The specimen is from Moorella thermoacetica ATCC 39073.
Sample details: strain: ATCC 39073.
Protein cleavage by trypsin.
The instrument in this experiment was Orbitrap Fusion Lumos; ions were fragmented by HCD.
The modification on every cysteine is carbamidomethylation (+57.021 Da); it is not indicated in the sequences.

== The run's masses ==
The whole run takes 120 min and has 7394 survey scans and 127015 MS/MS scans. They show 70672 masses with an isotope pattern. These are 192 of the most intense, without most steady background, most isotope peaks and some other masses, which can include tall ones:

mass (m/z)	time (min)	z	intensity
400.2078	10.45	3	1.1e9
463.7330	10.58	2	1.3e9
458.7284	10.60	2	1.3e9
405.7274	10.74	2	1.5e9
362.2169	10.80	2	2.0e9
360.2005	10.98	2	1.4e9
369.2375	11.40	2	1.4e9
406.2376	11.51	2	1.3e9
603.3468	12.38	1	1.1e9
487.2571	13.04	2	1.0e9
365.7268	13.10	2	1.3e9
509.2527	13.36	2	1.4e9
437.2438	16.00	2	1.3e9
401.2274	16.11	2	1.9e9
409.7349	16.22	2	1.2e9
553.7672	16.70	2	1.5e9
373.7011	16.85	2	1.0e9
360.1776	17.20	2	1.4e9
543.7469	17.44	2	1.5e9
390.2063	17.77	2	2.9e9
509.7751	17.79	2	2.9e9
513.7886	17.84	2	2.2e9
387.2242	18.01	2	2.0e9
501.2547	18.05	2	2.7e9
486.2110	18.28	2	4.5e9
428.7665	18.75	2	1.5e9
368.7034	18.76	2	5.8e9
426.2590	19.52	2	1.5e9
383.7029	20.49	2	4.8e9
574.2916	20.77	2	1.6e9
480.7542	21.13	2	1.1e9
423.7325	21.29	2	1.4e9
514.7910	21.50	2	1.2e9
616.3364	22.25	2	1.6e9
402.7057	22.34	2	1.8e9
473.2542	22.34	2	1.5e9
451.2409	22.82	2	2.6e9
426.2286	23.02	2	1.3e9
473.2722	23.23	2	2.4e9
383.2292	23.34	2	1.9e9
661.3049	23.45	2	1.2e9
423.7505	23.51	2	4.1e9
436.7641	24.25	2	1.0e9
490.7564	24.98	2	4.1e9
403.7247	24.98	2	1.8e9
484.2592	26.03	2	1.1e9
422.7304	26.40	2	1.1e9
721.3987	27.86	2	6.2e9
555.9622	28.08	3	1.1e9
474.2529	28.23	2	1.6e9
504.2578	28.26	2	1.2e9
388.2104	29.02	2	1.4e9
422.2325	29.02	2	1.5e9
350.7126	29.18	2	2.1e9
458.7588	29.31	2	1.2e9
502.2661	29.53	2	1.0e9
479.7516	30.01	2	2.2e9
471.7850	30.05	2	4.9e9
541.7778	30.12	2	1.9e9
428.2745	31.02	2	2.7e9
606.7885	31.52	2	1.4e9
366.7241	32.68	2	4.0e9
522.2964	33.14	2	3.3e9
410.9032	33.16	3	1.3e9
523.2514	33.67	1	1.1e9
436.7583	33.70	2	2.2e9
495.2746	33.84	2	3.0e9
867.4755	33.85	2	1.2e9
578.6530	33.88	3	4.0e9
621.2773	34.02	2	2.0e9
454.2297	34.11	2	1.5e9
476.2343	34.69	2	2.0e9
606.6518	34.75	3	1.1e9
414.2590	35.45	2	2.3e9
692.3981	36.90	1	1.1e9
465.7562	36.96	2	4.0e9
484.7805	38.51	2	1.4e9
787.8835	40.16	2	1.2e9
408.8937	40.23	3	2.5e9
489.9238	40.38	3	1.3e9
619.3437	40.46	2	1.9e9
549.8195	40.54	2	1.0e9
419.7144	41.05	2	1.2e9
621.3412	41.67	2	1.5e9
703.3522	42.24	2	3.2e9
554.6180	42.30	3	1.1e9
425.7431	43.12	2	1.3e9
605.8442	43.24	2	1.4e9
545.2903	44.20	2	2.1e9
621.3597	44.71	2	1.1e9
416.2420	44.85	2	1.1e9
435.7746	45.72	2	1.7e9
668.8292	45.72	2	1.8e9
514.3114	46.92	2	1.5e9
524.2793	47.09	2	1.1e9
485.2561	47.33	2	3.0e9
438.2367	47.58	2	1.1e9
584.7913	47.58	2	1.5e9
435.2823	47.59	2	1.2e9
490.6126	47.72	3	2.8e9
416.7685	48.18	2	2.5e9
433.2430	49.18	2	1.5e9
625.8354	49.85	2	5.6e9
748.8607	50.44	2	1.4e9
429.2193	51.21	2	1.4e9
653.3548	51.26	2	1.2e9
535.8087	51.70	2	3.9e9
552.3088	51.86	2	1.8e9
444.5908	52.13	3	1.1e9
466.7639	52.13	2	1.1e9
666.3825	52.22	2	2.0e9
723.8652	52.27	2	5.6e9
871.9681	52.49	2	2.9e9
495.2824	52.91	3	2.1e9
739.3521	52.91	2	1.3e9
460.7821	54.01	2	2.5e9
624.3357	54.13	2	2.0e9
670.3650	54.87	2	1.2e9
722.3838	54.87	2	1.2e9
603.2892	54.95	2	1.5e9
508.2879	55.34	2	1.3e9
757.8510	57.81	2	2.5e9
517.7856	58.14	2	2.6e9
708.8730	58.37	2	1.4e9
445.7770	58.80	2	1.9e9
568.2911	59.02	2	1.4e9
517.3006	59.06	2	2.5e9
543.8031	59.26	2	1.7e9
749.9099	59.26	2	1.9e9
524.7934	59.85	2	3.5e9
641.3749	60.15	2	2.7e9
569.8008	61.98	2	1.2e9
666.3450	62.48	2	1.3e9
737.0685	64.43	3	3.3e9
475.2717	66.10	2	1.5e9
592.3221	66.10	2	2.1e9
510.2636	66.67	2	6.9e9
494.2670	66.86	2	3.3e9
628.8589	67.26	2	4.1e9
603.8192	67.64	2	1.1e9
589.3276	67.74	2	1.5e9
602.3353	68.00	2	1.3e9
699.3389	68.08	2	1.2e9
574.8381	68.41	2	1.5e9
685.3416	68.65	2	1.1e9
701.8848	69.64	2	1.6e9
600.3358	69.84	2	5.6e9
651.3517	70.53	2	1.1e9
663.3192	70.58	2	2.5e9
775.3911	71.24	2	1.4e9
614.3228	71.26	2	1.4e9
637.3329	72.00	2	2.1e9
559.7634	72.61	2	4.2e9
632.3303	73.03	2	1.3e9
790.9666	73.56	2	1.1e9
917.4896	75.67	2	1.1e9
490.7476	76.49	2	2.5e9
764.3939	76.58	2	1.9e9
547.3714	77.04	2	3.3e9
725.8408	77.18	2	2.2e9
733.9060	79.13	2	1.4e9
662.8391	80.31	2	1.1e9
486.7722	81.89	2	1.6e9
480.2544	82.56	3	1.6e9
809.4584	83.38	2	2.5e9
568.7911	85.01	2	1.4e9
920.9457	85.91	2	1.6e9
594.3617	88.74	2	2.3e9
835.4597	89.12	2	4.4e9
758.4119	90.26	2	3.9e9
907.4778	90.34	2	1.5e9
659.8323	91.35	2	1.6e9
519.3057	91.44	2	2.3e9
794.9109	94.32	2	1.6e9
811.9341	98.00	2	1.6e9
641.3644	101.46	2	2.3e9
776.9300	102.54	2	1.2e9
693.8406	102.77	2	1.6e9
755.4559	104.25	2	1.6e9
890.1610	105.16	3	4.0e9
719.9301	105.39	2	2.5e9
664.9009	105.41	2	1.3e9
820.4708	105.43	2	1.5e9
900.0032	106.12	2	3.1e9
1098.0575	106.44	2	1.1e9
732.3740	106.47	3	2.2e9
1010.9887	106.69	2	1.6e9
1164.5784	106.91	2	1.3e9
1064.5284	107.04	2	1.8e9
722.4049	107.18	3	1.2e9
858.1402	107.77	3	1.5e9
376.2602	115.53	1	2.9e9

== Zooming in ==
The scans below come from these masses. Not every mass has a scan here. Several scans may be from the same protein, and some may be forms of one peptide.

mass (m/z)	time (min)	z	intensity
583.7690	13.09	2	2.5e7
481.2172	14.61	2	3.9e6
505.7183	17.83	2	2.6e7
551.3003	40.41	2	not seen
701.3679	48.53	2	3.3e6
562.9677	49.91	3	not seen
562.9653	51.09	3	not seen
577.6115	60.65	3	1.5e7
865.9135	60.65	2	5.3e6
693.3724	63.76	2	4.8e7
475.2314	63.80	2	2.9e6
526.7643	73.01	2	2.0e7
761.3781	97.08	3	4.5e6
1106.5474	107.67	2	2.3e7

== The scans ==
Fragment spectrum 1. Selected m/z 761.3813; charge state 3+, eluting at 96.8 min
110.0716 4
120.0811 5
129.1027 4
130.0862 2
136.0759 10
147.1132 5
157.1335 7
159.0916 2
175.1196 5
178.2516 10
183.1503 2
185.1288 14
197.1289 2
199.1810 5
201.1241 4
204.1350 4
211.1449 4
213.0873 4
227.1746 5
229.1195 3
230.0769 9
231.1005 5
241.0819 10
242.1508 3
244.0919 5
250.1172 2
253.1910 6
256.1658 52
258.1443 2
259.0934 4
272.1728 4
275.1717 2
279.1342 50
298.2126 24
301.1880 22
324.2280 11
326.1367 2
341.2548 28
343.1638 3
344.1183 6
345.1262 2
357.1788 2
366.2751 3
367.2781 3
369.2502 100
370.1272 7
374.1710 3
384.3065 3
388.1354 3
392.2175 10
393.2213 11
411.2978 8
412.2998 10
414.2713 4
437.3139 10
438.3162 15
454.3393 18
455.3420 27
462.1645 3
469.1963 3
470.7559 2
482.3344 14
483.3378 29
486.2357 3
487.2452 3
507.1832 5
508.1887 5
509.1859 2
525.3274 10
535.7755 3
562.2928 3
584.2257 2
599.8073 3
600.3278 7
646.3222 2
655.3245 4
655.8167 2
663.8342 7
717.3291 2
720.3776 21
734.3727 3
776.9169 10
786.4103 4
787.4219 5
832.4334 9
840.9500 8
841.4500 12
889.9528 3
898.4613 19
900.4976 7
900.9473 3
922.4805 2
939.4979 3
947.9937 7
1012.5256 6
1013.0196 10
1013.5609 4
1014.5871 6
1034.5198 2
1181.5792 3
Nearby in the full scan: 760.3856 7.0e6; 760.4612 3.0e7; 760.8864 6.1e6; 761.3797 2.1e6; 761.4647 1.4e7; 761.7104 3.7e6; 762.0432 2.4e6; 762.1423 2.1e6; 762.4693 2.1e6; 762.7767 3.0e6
Proposed peptides:
  EEEVDQILQQMGVEEPRPR: strong, 90%
Fragment assignments: y1 175.12 | a2 231.10 | b2-18 241.08 | b2 259.09 | y2 272.17 | b3-18 370.13 | b3 388.14 | b4-18 469.20 | y4 525.33 | y9^2 535.78 | b5-18 584.23 | y10^2 599.81 | y11-17^2 655.32 | y11^2 663.83 | y12^2 720.38 | y13^2 776.92 | y14-17^2 832.43 | y14^2 840.95 | y14^2 13C 841.45 | y15-17^2 889.95 | y15^2 898.46 | y8-17 922.48 | y8 939.50 | y16^2 947.99 | y17^2 1012.53 | y17^2 13C 1013.02 | y10-17 1181.58
Probable second peptide in the scan: DNNYILWGELPGK, charge 2, m/z 759.88; its peaks: y1 147.11 | y2 204.14 | b2 230.08 | y3 301.19 | b3 344.12 | y4 414.27 | b4 507.18

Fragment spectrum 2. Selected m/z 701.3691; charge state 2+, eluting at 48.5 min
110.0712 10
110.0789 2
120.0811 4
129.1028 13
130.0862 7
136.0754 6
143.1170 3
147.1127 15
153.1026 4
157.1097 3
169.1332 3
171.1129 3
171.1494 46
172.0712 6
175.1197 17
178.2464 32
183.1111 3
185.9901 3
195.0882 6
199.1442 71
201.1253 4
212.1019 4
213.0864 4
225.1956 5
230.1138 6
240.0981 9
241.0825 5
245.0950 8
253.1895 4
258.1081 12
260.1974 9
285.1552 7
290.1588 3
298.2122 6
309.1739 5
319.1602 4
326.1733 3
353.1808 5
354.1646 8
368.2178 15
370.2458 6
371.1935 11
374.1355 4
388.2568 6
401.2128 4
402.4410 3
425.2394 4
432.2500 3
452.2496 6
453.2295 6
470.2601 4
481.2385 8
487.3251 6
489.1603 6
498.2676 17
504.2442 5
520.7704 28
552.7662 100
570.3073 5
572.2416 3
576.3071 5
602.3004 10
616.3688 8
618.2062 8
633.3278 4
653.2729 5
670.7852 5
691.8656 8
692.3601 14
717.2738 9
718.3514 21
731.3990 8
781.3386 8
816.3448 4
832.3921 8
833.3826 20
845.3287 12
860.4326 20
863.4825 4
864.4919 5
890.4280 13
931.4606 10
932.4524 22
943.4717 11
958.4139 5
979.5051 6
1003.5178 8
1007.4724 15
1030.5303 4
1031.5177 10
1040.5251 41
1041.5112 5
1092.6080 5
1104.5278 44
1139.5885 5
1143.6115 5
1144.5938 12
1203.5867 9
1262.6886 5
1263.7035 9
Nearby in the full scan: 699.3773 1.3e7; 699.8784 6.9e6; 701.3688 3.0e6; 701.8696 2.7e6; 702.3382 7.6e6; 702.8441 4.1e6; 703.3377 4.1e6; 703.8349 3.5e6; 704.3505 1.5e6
Proposed peptides:
  VVVPM[Oxidation]EDEVQIK: very strong, 99%
Fragment assignments: y1-18 129.10 | y1-17 130.09 | y1 147.11 | a2 171.15 | b2 199.14 | y2 260.20 | b3 298.21 | y3-18 370.25 | PM[Oxidation]E internal 374.14 | y3 388.26 | EVQI internal 470.26 | y4 487.33 | y8^2 504.24 | y9-64^2 520.77 | y9^2 552.77 | y10^2 602.30 | y5 616.37 | PM[Oxidation]EDE internal 618.21 | parent-18^2 692.36 | PM[Oxidation]EDEV internal 717.27 | y6 731.40 | y7 860.43 | y8-64 943.47 | y8 1007.47 | y9-64 1040.53 | y9 1104.53 | y10-64 1139.59 | y10 1203.59
Probable second peptide in the scan: GNLLLGQESVSQR, charge 2, m/z 700.88; its peaks: b2 172.07 | y1 175.12 | b3 285.16 | y5 576.31 | y8 890.43 | y9 1003.52

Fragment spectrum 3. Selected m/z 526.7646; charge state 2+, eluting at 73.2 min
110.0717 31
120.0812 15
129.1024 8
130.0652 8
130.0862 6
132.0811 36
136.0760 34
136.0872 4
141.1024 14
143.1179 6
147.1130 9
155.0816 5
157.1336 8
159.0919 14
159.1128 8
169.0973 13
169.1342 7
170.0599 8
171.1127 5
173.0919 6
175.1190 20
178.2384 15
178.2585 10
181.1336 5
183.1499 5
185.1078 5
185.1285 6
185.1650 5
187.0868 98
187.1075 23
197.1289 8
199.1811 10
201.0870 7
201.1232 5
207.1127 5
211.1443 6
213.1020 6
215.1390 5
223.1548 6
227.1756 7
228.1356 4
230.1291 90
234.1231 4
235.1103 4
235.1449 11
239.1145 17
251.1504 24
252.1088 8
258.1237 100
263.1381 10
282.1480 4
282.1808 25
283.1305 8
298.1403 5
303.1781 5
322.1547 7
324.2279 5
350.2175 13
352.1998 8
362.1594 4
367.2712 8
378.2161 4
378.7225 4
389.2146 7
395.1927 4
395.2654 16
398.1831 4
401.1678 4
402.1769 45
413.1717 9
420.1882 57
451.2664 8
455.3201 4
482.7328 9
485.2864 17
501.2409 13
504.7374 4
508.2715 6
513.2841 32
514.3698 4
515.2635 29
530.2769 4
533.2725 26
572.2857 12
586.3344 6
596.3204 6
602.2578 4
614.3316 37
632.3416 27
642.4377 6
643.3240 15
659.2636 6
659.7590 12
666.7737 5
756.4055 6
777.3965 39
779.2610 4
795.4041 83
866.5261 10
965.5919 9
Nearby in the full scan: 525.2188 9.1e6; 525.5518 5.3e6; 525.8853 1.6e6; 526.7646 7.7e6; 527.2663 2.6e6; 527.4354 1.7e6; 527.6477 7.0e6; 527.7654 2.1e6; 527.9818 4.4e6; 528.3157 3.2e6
Proposed peptides:
  AWYVIHTY: very strong, 98%
Fragment assignments: imm H 110.07 | imm Y 136.08 | imm W 159.09 | IH-28 internal 223.15 | a2 230.13 | YV-28 internal 235.14 | HT internal 239.11 | IH internal 251.15 | b2 258.12 | YV internal 263.14 | y2 283.13 | VIH internal 350.22 | IHT internal 352.20 | y3-18 402.18 | y3 420.19 | VIHT internal 451.27 | YVIH internal 513.28 | y4-18 515.26 | y4 533.27 | y5-18 614.33 | y5 632.34 | y6-18 777.40 | y6 795.40

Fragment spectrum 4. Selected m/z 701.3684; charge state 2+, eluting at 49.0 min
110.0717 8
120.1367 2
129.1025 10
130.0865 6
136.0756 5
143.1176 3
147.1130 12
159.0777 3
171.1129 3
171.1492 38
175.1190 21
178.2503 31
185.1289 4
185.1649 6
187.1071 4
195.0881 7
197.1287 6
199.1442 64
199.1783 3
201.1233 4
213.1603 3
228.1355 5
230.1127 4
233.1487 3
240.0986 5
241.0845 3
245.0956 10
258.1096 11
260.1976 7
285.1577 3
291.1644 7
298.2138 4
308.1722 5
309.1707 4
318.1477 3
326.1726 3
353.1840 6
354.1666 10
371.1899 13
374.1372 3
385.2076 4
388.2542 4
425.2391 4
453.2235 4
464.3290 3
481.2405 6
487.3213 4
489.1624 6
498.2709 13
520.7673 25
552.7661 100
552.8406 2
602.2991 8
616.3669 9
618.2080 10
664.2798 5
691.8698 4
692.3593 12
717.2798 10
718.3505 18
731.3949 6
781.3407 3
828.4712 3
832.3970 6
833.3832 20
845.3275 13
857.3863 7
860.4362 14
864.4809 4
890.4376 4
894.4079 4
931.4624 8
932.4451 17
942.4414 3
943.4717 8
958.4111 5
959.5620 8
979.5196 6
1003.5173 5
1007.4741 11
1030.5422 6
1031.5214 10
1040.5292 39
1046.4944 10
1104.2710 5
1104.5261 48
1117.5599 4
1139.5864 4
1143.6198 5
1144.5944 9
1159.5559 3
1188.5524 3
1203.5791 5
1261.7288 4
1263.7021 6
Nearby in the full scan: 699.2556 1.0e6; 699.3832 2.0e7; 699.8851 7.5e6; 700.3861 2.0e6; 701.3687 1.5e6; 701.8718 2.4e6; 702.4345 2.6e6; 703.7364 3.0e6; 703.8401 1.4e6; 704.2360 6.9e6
Same precursor as scan 2. The peaks in common include that scan's y4, y5, y6, y7, y8, y9, y9^2 and y10^2.
Proposed peptides:
  VVVPM[Oxidation]EDEVQIK: very strong, 99%
Fragment assignments: y1-18 129.10 | y1-17 130.09 | y1 147.11 | a2 171.15 | b2 199.14 | y2 260.20 | b3 298.21 | PM[Oxidation]E internal 374.14 | y3 388.25 | y4 487.32 | PM[Oxidation]ED internal 489.16 | y9-64^2 520.77 | y9^2 552.77 | y10^2 602.30 | y5 616.37 | PM[Oxidation]EDE internal 618.21 | parent-18^2 692.36 | PM[Oxidation]EDEV internal 717.28 | y6 731.39 | y7 860.44 | y8-64 943.47 | y8 1007.47 | y9-64 1040.53 | y9 1104.53

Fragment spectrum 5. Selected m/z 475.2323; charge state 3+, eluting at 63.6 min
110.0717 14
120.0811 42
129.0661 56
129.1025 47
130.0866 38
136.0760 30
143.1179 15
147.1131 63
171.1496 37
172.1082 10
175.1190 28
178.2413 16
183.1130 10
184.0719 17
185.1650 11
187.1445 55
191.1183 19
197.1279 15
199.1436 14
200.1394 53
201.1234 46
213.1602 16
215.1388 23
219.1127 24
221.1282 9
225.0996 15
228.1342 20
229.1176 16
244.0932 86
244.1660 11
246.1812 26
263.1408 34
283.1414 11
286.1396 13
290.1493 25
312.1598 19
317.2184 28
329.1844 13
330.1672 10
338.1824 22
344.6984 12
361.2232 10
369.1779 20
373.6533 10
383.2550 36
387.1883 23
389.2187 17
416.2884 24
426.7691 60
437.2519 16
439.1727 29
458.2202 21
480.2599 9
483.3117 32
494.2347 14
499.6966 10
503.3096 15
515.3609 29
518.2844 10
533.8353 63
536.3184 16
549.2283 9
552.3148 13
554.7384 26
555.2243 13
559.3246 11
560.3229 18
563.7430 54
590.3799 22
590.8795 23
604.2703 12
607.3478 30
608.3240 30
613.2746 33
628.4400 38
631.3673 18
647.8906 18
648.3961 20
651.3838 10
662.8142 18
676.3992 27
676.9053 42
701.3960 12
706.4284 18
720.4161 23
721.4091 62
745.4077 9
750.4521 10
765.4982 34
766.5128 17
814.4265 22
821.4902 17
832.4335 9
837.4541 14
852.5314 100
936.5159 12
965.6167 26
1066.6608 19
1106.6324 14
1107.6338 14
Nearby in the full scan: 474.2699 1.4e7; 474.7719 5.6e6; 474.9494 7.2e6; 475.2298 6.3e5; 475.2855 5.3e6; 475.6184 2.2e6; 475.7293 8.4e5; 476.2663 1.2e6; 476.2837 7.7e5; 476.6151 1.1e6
Proposed peptides:
  VVVPMEDEVQIK with a calcium ion in place of two protons (+37.947 Da) (unlocalised): weak, 40%
  none of these: weak, 60%
Fragment assignments: y1-18 129.10 | y1-17 130.09 | y1 147.11 | a2 171.15 | b2 199.14 | y4^2 244.17 | y9-18^2 554.74 | y9-17^2 555.22 | y9^2 563.74 | y10-18^2 604.27 | y10^2 613.27 | y11^2 662.81

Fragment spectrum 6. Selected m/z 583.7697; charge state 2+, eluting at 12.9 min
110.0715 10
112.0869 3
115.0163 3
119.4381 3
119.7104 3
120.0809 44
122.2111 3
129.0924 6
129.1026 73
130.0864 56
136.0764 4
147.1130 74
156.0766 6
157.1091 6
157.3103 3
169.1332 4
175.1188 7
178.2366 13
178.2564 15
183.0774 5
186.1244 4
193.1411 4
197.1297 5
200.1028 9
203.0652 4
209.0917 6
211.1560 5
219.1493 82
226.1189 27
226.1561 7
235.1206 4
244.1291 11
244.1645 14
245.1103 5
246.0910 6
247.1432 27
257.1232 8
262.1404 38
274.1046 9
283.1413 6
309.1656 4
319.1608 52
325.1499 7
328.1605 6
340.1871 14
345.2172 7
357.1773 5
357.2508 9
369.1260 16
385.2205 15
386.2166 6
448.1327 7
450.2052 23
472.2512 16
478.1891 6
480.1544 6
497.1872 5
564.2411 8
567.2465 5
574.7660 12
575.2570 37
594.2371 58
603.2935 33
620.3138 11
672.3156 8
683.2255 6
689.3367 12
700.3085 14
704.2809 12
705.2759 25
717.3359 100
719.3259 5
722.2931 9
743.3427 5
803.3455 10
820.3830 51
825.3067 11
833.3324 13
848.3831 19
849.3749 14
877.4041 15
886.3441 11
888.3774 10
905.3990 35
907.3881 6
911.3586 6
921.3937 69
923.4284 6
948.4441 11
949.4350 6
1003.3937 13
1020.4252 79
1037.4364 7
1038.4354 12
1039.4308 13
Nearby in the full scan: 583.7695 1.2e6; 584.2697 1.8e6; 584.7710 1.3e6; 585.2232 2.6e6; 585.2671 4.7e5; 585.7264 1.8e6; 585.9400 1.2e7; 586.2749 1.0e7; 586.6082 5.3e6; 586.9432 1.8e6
Proposed peptides:
  RVESMNMGDK: very strong, 99%
Fragment assignments: imm R-17 112.09 | y1-18 129.10 | y1-17 130.09 | y1 147.11 | y2-18 244.13 | y2-17 245.11 | MN internal 246.09 | y2 262.14 | y3 319.16 | b3 385.22 | y4 450.21 | b4 472.25 | y5 564.24 | parent-18^2 574.77 | parent-17^2 575.26 | b5 603.29 | a6 689.34 | b6-17 700.31 | b6 717.34 | a7 820.38 | b7 848.38 | a8 877.40 | b8-17 888.38 | b8 905.40 | y8 911.36 | b9-17 1003.39 | b9 1020.43

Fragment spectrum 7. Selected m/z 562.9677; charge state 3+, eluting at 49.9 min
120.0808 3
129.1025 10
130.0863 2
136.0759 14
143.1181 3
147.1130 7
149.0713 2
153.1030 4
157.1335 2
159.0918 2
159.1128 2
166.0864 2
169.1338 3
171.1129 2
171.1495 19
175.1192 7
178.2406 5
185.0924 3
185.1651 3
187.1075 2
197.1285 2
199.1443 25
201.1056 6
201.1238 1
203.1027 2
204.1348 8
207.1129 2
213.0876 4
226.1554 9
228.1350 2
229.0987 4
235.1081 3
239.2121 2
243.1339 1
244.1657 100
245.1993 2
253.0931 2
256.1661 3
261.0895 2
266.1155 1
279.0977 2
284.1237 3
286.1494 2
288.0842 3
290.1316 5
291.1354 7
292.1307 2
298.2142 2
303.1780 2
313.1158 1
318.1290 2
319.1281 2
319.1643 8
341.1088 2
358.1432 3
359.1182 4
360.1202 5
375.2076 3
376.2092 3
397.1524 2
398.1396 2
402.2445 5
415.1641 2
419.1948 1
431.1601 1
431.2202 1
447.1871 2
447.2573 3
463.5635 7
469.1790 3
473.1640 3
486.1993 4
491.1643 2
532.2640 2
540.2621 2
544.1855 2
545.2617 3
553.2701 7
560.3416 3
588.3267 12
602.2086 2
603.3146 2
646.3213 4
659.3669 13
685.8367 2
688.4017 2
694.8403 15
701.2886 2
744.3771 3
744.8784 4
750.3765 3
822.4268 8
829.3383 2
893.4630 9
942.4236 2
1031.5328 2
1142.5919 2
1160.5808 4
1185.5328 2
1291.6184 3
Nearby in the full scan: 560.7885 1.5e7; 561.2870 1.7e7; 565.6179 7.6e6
Proposed peptides:
  VVVPMEDEVQIKDGK via the M+1 peak: very strong, 99%
Fragment assignments: y1-18 129.10 | y1-17 130.09 | y1 147.11 | a2 171.15 | y2-17 187.11 | b2 199.14 | y2 204.13 | b3 298.21 | y3 319.16 | PME internal 358.14 | y4 447.26 | y12^3 463.56 | y5 560.34 | y11^2 646.32 | y12-18^2 685.84 | y6 688.40 | y12^2 694.84 | y13^2 744.38 | y13^2 13C 744.88 | y9 1031.53 | y10 1160.58 | y11 1291.62

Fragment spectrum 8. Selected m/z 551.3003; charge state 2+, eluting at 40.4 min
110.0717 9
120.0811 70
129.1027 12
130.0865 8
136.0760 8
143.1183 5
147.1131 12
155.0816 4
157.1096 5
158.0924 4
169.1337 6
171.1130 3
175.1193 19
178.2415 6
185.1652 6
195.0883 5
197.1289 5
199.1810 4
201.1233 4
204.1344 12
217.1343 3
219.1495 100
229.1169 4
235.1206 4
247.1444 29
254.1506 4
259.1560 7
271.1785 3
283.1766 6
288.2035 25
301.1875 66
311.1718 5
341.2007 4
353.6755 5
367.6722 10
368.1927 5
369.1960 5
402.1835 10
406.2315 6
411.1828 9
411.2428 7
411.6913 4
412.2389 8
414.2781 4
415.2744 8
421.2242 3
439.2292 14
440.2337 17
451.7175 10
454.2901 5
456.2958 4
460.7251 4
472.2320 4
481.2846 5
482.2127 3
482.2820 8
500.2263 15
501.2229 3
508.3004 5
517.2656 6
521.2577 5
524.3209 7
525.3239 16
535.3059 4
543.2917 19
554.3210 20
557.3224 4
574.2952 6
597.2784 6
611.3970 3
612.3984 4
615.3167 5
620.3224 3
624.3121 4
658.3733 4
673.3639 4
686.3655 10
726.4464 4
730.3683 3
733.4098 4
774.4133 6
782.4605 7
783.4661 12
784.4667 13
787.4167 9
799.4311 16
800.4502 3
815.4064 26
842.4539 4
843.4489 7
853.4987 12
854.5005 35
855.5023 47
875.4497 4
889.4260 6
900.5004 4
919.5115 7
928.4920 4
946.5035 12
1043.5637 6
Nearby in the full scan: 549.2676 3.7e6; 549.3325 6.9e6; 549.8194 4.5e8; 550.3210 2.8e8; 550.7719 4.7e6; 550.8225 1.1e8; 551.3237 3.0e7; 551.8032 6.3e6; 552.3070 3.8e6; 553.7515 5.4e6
Proposed peptides:
  IDVTVGENVR: strong, 90%
Fragment assignments: y1-18 157.11 | y1-17 158.09 | y1 175.12 | a2 201.12 | b2 229.12 | y5 574.30 | y6 673.36 | y7 774.41
Probable second peptide in the scan: RFPGVEELR, charge 2, m/z 551.80; its peaks: y2 288.20 | b5 557.32 | b6 686.37 | y7 799.43 | b7 815.41 | b8 928.49 | y8 946.50

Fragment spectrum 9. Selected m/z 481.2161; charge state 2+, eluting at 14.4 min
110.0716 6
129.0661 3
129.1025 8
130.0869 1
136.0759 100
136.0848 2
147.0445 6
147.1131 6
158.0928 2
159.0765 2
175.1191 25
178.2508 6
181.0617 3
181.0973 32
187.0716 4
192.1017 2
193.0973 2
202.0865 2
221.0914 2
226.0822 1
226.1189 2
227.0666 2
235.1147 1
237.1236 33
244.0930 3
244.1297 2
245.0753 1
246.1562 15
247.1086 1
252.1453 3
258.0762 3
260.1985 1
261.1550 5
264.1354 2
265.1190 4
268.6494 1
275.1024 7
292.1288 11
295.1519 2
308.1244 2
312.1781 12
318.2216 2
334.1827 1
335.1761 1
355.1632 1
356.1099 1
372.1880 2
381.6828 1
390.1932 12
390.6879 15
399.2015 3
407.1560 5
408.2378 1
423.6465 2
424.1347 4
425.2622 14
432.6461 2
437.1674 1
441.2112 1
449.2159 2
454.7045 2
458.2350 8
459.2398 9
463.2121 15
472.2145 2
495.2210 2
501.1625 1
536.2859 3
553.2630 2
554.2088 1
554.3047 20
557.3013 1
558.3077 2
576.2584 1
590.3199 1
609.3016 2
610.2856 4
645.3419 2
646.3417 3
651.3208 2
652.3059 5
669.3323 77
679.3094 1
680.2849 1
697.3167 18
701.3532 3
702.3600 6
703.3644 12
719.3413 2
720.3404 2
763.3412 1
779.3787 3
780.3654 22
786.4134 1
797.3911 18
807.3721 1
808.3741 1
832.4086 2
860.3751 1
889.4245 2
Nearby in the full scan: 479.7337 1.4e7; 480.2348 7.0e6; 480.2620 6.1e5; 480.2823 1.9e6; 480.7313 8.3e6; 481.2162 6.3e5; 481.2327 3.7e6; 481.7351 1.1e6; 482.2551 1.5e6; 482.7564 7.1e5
Proposed peptides:
  TYSGYENK: very strong, 98%
Fragment assignments: y1-18 129.10 | y1-17 130.09 | imm Y 136.08 | y1 147.11 | a2 237.12 | y2-17 244.13 | b2-18 247.11 | y2 261.16 | b2 265.12 | YSG internal 308.12 | y3-18 372.19 | YEN internal 407.16 | SGYE internal 437.17 | parent-18^2 472.21 | y4 553.26 | y5 610.29 | y6-18 679.31 | y6-17 680.28 | y6 697.32 | y7 860.38

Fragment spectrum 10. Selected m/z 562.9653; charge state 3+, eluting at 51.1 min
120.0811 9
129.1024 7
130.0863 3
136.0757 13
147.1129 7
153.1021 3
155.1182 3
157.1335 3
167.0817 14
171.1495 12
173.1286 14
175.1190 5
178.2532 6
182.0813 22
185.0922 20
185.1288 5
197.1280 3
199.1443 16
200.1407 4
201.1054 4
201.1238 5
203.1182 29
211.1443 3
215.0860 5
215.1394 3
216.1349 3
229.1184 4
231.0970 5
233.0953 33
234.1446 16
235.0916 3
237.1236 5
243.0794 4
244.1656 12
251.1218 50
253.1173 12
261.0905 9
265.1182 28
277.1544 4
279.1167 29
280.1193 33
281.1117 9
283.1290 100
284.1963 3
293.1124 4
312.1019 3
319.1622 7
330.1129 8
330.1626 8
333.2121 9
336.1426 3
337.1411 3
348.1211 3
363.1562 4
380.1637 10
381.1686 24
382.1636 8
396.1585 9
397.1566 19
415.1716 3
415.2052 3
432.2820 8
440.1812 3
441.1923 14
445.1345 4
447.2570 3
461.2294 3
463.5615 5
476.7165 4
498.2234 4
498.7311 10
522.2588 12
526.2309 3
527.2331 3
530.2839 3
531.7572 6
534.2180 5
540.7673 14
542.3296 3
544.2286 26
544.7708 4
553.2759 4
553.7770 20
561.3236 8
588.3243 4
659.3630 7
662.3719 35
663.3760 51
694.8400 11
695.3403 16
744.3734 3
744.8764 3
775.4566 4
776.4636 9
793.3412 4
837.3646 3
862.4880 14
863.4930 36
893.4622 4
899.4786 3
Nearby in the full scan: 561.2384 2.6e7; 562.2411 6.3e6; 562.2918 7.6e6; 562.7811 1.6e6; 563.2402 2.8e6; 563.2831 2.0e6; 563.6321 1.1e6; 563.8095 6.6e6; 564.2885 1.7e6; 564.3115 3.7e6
Proposed peptides:
  VVVPMEDEVQIKDGK via the M+1 peak: weak, 45%
  none of these: weak, 55%
Fragment assignments: y1-18 129.10 | y1-17 130.09 | y1 147.11 | a2 171.15 | b2 199.14 | y3 319.16 | y4 447.26 | y12^3 463.56 | y5-18 542.33 | y12^2 694.84 | y12^2 13C 695.34 | y13^2 744.37 | y13^2 13C 744.88 | y8-17 899.48

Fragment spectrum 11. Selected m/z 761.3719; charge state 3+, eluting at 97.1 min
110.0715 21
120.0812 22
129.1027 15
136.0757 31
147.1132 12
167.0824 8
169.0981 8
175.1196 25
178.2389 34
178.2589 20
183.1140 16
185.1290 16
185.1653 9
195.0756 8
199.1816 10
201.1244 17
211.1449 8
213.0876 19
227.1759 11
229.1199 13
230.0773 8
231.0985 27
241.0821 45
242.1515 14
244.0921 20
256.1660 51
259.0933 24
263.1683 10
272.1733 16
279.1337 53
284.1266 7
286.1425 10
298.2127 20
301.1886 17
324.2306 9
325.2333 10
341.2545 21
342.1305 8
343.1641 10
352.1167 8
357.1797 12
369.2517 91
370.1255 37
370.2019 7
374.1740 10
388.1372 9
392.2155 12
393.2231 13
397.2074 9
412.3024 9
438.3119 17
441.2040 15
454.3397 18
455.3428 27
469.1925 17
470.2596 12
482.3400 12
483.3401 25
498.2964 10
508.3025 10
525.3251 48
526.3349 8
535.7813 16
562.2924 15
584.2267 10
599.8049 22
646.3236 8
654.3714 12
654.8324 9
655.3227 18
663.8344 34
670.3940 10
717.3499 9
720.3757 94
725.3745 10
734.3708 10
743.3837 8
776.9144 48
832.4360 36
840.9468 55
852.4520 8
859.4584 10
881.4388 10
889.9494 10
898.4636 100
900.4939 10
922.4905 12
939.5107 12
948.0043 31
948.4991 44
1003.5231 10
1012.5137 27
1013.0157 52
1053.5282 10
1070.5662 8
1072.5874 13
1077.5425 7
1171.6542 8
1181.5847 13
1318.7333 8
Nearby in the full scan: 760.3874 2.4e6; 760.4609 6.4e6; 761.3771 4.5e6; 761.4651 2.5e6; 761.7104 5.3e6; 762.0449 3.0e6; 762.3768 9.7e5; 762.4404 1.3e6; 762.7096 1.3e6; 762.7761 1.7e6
Same precursor as scan 1 and at about the same time. Shared peaks include that scan's y10^2, y11^2, y12^2, y13^2, y14^2, y15^2, y16^2 and y17^2.
Proposed peptides:
  EEEVDQILQQMGVEEPRPR: very strong, 99%
Fragment assignments: y1 175.12 | IL-28 internal 199.18 | EV-28 internal 201.12 | IL internal 227.18 | EV internal 229.12 | a2 231.10 | b2-18 241.08 | QI internal 242.15 | DQ internal 244.09 | b2 259.09 | y4^2 263.17 | y2 272.17 | GVE internal 286.14 | VDQ internal 343.16 | DQI internal 357.18 | b3-18 370.13 | b3 388.14 | y6^2 392.22 | b4-18 469.19 | y8^2 470.26 | y4-17 508.30 | y4 525.33 | y9^2 535.78 | b5-18 584.23 | y10^2 599.80 | y5 654.37 | y11-18^2 654.83 | y11-17^2 655.32 | y11^2 663.83 | y12^2 720.38 | y13^2 776.91 | y14-17^2 832.44 | y14^2 840.95 | y15-17^2 889.95 | y15^2 898.46 | y8-17 922.49 | y8 939.51 | y16^2 948.00 | y16^2 13C 948.50 | y17-18^2 1003.52 | y17^2 1012.51 | y17^2 13C 1013.02 | y9-17 1053.53 | y10-17 1181.58

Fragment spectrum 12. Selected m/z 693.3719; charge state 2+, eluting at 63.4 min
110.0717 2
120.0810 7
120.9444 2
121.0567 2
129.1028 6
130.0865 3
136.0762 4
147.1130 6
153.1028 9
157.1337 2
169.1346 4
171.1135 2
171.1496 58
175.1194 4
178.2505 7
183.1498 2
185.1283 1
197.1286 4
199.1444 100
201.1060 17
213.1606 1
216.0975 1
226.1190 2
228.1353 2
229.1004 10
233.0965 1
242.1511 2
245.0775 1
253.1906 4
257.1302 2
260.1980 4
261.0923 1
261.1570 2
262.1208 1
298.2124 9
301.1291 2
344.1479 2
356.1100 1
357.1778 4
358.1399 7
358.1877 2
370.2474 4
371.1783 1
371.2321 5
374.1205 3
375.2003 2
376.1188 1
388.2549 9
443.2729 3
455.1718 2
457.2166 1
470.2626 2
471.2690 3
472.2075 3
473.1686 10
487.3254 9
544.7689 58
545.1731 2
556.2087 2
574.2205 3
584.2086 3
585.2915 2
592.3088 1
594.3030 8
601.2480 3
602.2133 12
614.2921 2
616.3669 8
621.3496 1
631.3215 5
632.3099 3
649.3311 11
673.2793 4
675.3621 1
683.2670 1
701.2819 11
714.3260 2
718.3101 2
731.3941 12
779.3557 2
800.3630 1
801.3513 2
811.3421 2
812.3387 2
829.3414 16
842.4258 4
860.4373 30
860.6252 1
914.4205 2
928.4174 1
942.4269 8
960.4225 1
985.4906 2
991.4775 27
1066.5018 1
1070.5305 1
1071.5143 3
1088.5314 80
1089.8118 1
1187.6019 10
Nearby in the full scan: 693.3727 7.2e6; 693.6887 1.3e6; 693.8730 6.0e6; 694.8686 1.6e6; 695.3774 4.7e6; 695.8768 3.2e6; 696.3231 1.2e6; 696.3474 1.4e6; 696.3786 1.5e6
Relative to scan 4, this peptide measures about 15.99 Da lighter. Shared peaks include that scan's b3, y1, y2, y3, y4, y5, y6 and y7. Moved by the same mass, divided by the ion's charge: scan 4's y8 to 991.48, y9 to 1088.53, y9^2 to 544.77, y10^2 to 594.30.
Proposed peptides:
  VVVPMEDEVQIK: very strong, 99%
Fragment assignments: y1-18 129.10 | y1-17 130.09 | y1 147.11 | VP-28 internal 169.13 | a2 171.15 | VP internal 197.13 | b2 199.14 | PM-28 internal 201.11 | VQ internal 228.14 | PM internal 229.10 | ME-28 internal 233.10 | QI internal 242.15 | ED internal 245.08 | y2 260.20 | ME internal 261.09 | b3 298.21 | DEV internal 344.15 | EDE-18 internal 356.11 | EVQ internal 357.18 | y3-18 370.25 | y3-17 371.23 | EDE internal 374.12 | MED internal 376.12 | y3 388.25 | EVQI internal 470.26 | DEVQ internal 472.21 | PMED internal 473.17 | y4 487.33 | y9^2 544.77 | y10^2 594.30 | PMEDE internal 602.21 | y5 616.37 | PMEDEV internal 701.28 | y6 731.39 | y7-18 842.43 | y7 860.44 | y8 991.48 | y9 1088.53 | y10 1187.60

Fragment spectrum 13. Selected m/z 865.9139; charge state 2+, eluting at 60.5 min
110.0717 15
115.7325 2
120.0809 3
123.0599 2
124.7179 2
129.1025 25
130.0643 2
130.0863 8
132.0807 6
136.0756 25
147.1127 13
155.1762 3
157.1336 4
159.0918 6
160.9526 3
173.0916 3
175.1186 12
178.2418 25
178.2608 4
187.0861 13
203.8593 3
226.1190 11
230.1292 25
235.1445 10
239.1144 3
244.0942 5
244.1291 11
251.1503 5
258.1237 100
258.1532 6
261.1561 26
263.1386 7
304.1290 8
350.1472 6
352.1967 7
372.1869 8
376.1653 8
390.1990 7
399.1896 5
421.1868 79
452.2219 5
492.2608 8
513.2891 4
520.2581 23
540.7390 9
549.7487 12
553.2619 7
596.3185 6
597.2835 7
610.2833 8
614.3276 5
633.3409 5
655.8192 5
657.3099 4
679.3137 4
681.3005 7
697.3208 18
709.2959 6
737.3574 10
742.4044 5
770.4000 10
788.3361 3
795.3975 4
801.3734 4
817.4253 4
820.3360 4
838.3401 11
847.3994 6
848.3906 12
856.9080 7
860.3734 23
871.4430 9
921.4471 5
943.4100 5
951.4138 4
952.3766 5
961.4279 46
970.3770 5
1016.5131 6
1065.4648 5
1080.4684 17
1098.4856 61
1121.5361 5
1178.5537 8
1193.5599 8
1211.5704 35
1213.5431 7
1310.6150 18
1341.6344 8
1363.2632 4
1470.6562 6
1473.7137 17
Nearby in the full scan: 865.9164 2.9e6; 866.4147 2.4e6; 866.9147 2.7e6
Relative to scan 3, this peptide measures about 678.30 Da heavier. Shared peaks include scan 3's b2. Shifted by that mass: that scan's y2 to 961.43 (y8 here), y3 to 1098.49 (y9 here), y4 to 1211.57 (y10 here), y5 to 1310.62 (y11 here), y6 to 1473.71 (y12 here).
Proposed peptides:
  AWYVIHTYSGYENK: very strong, 99%
Fragment assignments: imm H 110.07 | y1-18 129.10 | y1-17 130.09 | imm Y 136.08 | y1 147.11 | imm W 159.09 | a2 230.13 | YV-28 internal 235.14 | HT internal 239.11 | EN internal 244.09 | y2-17 244.13 | IH internal 251.15 | b2 258.12 | y2 261.16 | YV internal 263.14 | WY internal 350.15 | IHT internal 352.20 | y3-18 372.19 | y3 390.20 | b3 421.19 | a4 492.26 | b4 520.26 | y9-18^2 540.74 | y9^2 549.75 | y4 553.26 | y10-18^2 597.28 | y5 610.28 | b5 633.34 | y11^2 655.82 | y6-18 679.31 | y6 697.32 | y12^2 737.36 | a6 742.40 | b6 770.40 | parent-18^2 856.91 | y7 860.37 | b7 871.44 | y8-18 943.41 | y8 961.43 | b8-18 1016.51 | y9-18 1080.47 | y9 1098.49 | b9 1121.54 | b10 1178.55 | y10-18 1193.56 | y10 1211.57 | y11 1310.62 | b11 1341.63 | b12 1470.66 | y12 1473.71

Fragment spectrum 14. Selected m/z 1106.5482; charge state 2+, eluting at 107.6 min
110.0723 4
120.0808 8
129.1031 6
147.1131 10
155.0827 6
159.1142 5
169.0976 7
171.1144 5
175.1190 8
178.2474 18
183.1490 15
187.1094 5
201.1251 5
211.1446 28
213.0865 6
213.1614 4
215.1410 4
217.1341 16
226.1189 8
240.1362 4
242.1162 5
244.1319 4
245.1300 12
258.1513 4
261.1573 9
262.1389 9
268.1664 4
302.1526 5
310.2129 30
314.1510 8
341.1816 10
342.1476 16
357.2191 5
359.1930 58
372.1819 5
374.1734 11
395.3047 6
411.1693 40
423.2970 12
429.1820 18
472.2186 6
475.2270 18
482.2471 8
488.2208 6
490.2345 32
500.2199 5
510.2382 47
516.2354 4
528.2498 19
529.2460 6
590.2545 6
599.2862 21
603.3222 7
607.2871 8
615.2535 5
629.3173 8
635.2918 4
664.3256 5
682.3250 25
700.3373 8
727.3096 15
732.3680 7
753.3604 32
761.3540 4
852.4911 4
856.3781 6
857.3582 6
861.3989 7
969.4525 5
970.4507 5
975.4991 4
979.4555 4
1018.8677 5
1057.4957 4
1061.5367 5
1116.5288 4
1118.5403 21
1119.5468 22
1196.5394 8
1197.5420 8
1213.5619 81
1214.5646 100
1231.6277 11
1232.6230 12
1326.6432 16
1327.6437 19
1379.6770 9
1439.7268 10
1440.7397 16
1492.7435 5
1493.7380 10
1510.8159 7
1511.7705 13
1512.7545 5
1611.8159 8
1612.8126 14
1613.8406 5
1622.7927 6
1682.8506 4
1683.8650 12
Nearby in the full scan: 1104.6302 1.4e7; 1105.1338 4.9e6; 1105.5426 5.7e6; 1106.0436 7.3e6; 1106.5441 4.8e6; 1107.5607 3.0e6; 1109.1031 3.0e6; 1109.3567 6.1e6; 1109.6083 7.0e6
Proposed peptides:
  VTSGPFENFIGSIEEIMPDK via the M+2 peak: very strong, 98%
Fragment assignments: imm F 120.08 | y1-18 129.10 | y1 147.11 | b2 201.13 | y2-18 244.13 | y2 262.14 | y3-18 341.18 | y3 359.19 | y4-18 472.22 | y4 490.23 | y5 603.32 | b7-18 700.34 | y6 732.37 | y7 861.40 | b9 979.46 | y9 1061.54 | y10 1118.54 | y10 13C 1119.55 | y11 1231.63 | y11 13C 1232.62 | y13 1492.74 | y13 13C 1493.74

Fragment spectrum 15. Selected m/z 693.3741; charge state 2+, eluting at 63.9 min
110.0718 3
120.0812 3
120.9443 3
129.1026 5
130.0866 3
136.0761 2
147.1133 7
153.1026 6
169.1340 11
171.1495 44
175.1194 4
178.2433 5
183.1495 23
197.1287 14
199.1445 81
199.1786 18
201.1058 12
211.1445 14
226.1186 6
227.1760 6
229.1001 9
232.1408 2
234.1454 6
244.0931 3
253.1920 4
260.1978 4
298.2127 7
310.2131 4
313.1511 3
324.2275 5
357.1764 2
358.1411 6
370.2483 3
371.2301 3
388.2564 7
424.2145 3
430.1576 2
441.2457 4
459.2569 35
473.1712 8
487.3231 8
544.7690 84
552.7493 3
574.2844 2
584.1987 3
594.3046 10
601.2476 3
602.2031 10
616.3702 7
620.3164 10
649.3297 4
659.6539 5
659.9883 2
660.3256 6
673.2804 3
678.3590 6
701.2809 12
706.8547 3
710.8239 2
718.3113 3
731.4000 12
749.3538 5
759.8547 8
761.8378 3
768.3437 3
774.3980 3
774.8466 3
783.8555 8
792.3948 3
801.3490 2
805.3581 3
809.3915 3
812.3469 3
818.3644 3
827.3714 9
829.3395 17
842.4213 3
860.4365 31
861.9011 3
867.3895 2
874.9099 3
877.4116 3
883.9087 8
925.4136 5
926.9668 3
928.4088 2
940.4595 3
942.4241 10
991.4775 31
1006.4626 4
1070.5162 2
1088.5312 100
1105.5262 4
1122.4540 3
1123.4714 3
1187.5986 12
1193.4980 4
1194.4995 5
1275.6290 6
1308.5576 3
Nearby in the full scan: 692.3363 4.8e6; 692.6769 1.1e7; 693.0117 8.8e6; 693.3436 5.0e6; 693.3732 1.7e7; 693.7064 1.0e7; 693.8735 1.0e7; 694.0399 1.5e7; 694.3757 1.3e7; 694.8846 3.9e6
Same precursor as scan 12. The peaks in common include scan 12's y5, y6, y7, y8, y9, y9^2, y10 and y10^2.
Proposed peptides:
  VVVPMEDEVQIK: very strong, 99%
Fragment assignments: y1-18 129.10 | y1-17 130.09 | y1 147.11 | VP-28 internal 169.13 | a2 171.15 | VP internal 197.13 | b2 199.14 | PM-28 internal 201.11 | PM internal 229.10 | y2 260.20 | b3 298.21 | EVQ internal 357.18 | PME internal 358.14 | y3-18 370.25 | y3-17 371.23 | y3 388.26 | PMED internal 473.17 | y4 487.32 | y9^2 544.77 | y10^2 594.30 | y5 616.37 | PMEDEV internal 701.28 | y6 731.40 | y7-18 842.42 | y7 860.44 | y8 991.48 | y9-18 1070.52 | y9 1088.53 | y10 1187.60
Probable second peptide in the scan: LLNALAAHGLVEQEPYQGR, charge 3, m/z 693.71; its peaks: y1 175.12 | b2 227.18 | y2 232.14 | y5 620.32 | y6 749.35 | y8 1006.46 | y9 1105.53 | y11 1275.63

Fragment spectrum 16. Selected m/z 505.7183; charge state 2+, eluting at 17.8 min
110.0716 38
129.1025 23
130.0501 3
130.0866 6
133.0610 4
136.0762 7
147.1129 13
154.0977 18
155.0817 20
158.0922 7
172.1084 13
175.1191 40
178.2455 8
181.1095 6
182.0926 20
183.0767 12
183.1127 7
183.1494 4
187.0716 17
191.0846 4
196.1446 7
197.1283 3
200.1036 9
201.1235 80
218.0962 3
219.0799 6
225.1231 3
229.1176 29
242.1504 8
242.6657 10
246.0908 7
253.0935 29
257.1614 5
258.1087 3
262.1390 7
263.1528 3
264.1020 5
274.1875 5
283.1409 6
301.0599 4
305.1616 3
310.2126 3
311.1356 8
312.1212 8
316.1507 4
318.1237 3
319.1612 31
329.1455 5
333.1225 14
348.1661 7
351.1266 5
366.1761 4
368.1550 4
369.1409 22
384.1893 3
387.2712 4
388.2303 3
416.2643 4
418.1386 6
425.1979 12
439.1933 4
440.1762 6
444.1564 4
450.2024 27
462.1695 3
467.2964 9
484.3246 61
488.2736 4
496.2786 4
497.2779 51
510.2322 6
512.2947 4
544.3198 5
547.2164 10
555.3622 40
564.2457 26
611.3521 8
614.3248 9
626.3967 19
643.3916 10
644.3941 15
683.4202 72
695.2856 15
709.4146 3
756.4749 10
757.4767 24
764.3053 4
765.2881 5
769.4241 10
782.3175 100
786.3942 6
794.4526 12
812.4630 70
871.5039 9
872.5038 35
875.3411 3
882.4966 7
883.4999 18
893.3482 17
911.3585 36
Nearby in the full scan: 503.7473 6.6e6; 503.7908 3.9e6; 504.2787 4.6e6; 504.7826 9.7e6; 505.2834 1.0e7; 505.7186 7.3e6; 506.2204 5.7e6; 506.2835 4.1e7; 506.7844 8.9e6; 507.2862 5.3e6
Compared with scan 6, the neutral mass is about 156.10 Da lighter. Shared peaks include scan 6's y1, y2, y3, y4, y5 and y8. Shifted by that mass: scan 6's b3 to 229.12 (b2 here), b4 to 316.15 (b3 here).
Proposed peptides:
  VESMNMGDK: very strong, 99%
Fragment assignments: y1-18 129.10 | y1-17 130.09 | y1 147.11 | a2 201.12 | b2 229.12 | y2 262.14 | b3 316.15 | y3 319.16 | SMN internal 333.12 | NMGD internal 418.14 | y4 450.20 | y5-17 547.22 | y5 564.25 | y6 695.29 | y7-18 764.31 | y7-17 765.29 | y7 782.32 | y8-18 893.35 | y8 911.36
Probable second peptide in the scan: HDIVQAVAR, charge 2, m/z 504.78; its peaks: y1 175.12 | b2 253.09 | b3 366.18 | y4 416.26 | y5 544.32 | y6 643.39 | y7 756.47 | y8 871.50

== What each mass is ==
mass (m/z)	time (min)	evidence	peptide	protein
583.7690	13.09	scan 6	RVESMNMGDK	nusG
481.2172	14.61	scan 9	TYSGYENK	nusG
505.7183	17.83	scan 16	VESMNMGDK	nusG
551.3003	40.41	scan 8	IDVTVGENVR	nusG
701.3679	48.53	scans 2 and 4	VVVPM[Oxidation]EDEVQIK	nusG
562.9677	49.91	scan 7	VVVPMEDEVQIKDGK via the M+1 peak	nusG
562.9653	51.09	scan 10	VVVPMEDEVQIKDGK via the M+1 peak (only a guess)	nusG, if the peptide is right
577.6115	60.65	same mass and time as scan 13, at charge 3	AWYVIHTYSGYENK	nusG
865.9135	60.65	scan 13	AWYVIHTYSGYENK	nusG
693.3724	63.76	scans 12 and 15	VVVPMEDEVQIK	nusG
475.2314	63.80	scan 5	VVVPMEDEVQIK with a calcium ion in place of two protons (+37.947 Da) (unlocalised) (only a guess)	nusG, if the peptide is right
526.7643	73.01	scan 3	AWYVIHTY	nusG
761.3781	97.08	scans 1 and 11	EEEVDQILQQMGVEEPRPR	nusG
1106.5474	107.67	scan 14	VTSGPFENFIGSIEEIMPDK via the M+2 peak	nusG

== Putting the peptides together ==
- Scans 1, 2, 3, 4, 6, 7, 8, 9, 11, 12, 13, 14, 15 and 16: 10 peptides of Transcription termination/antitermination protein NusG (nusG, Q2RFN4). These scans cover residues 4-17, 25-34, 38-52 and 100-148 of its 175 residues. Scans 5 and 10 may belong here too.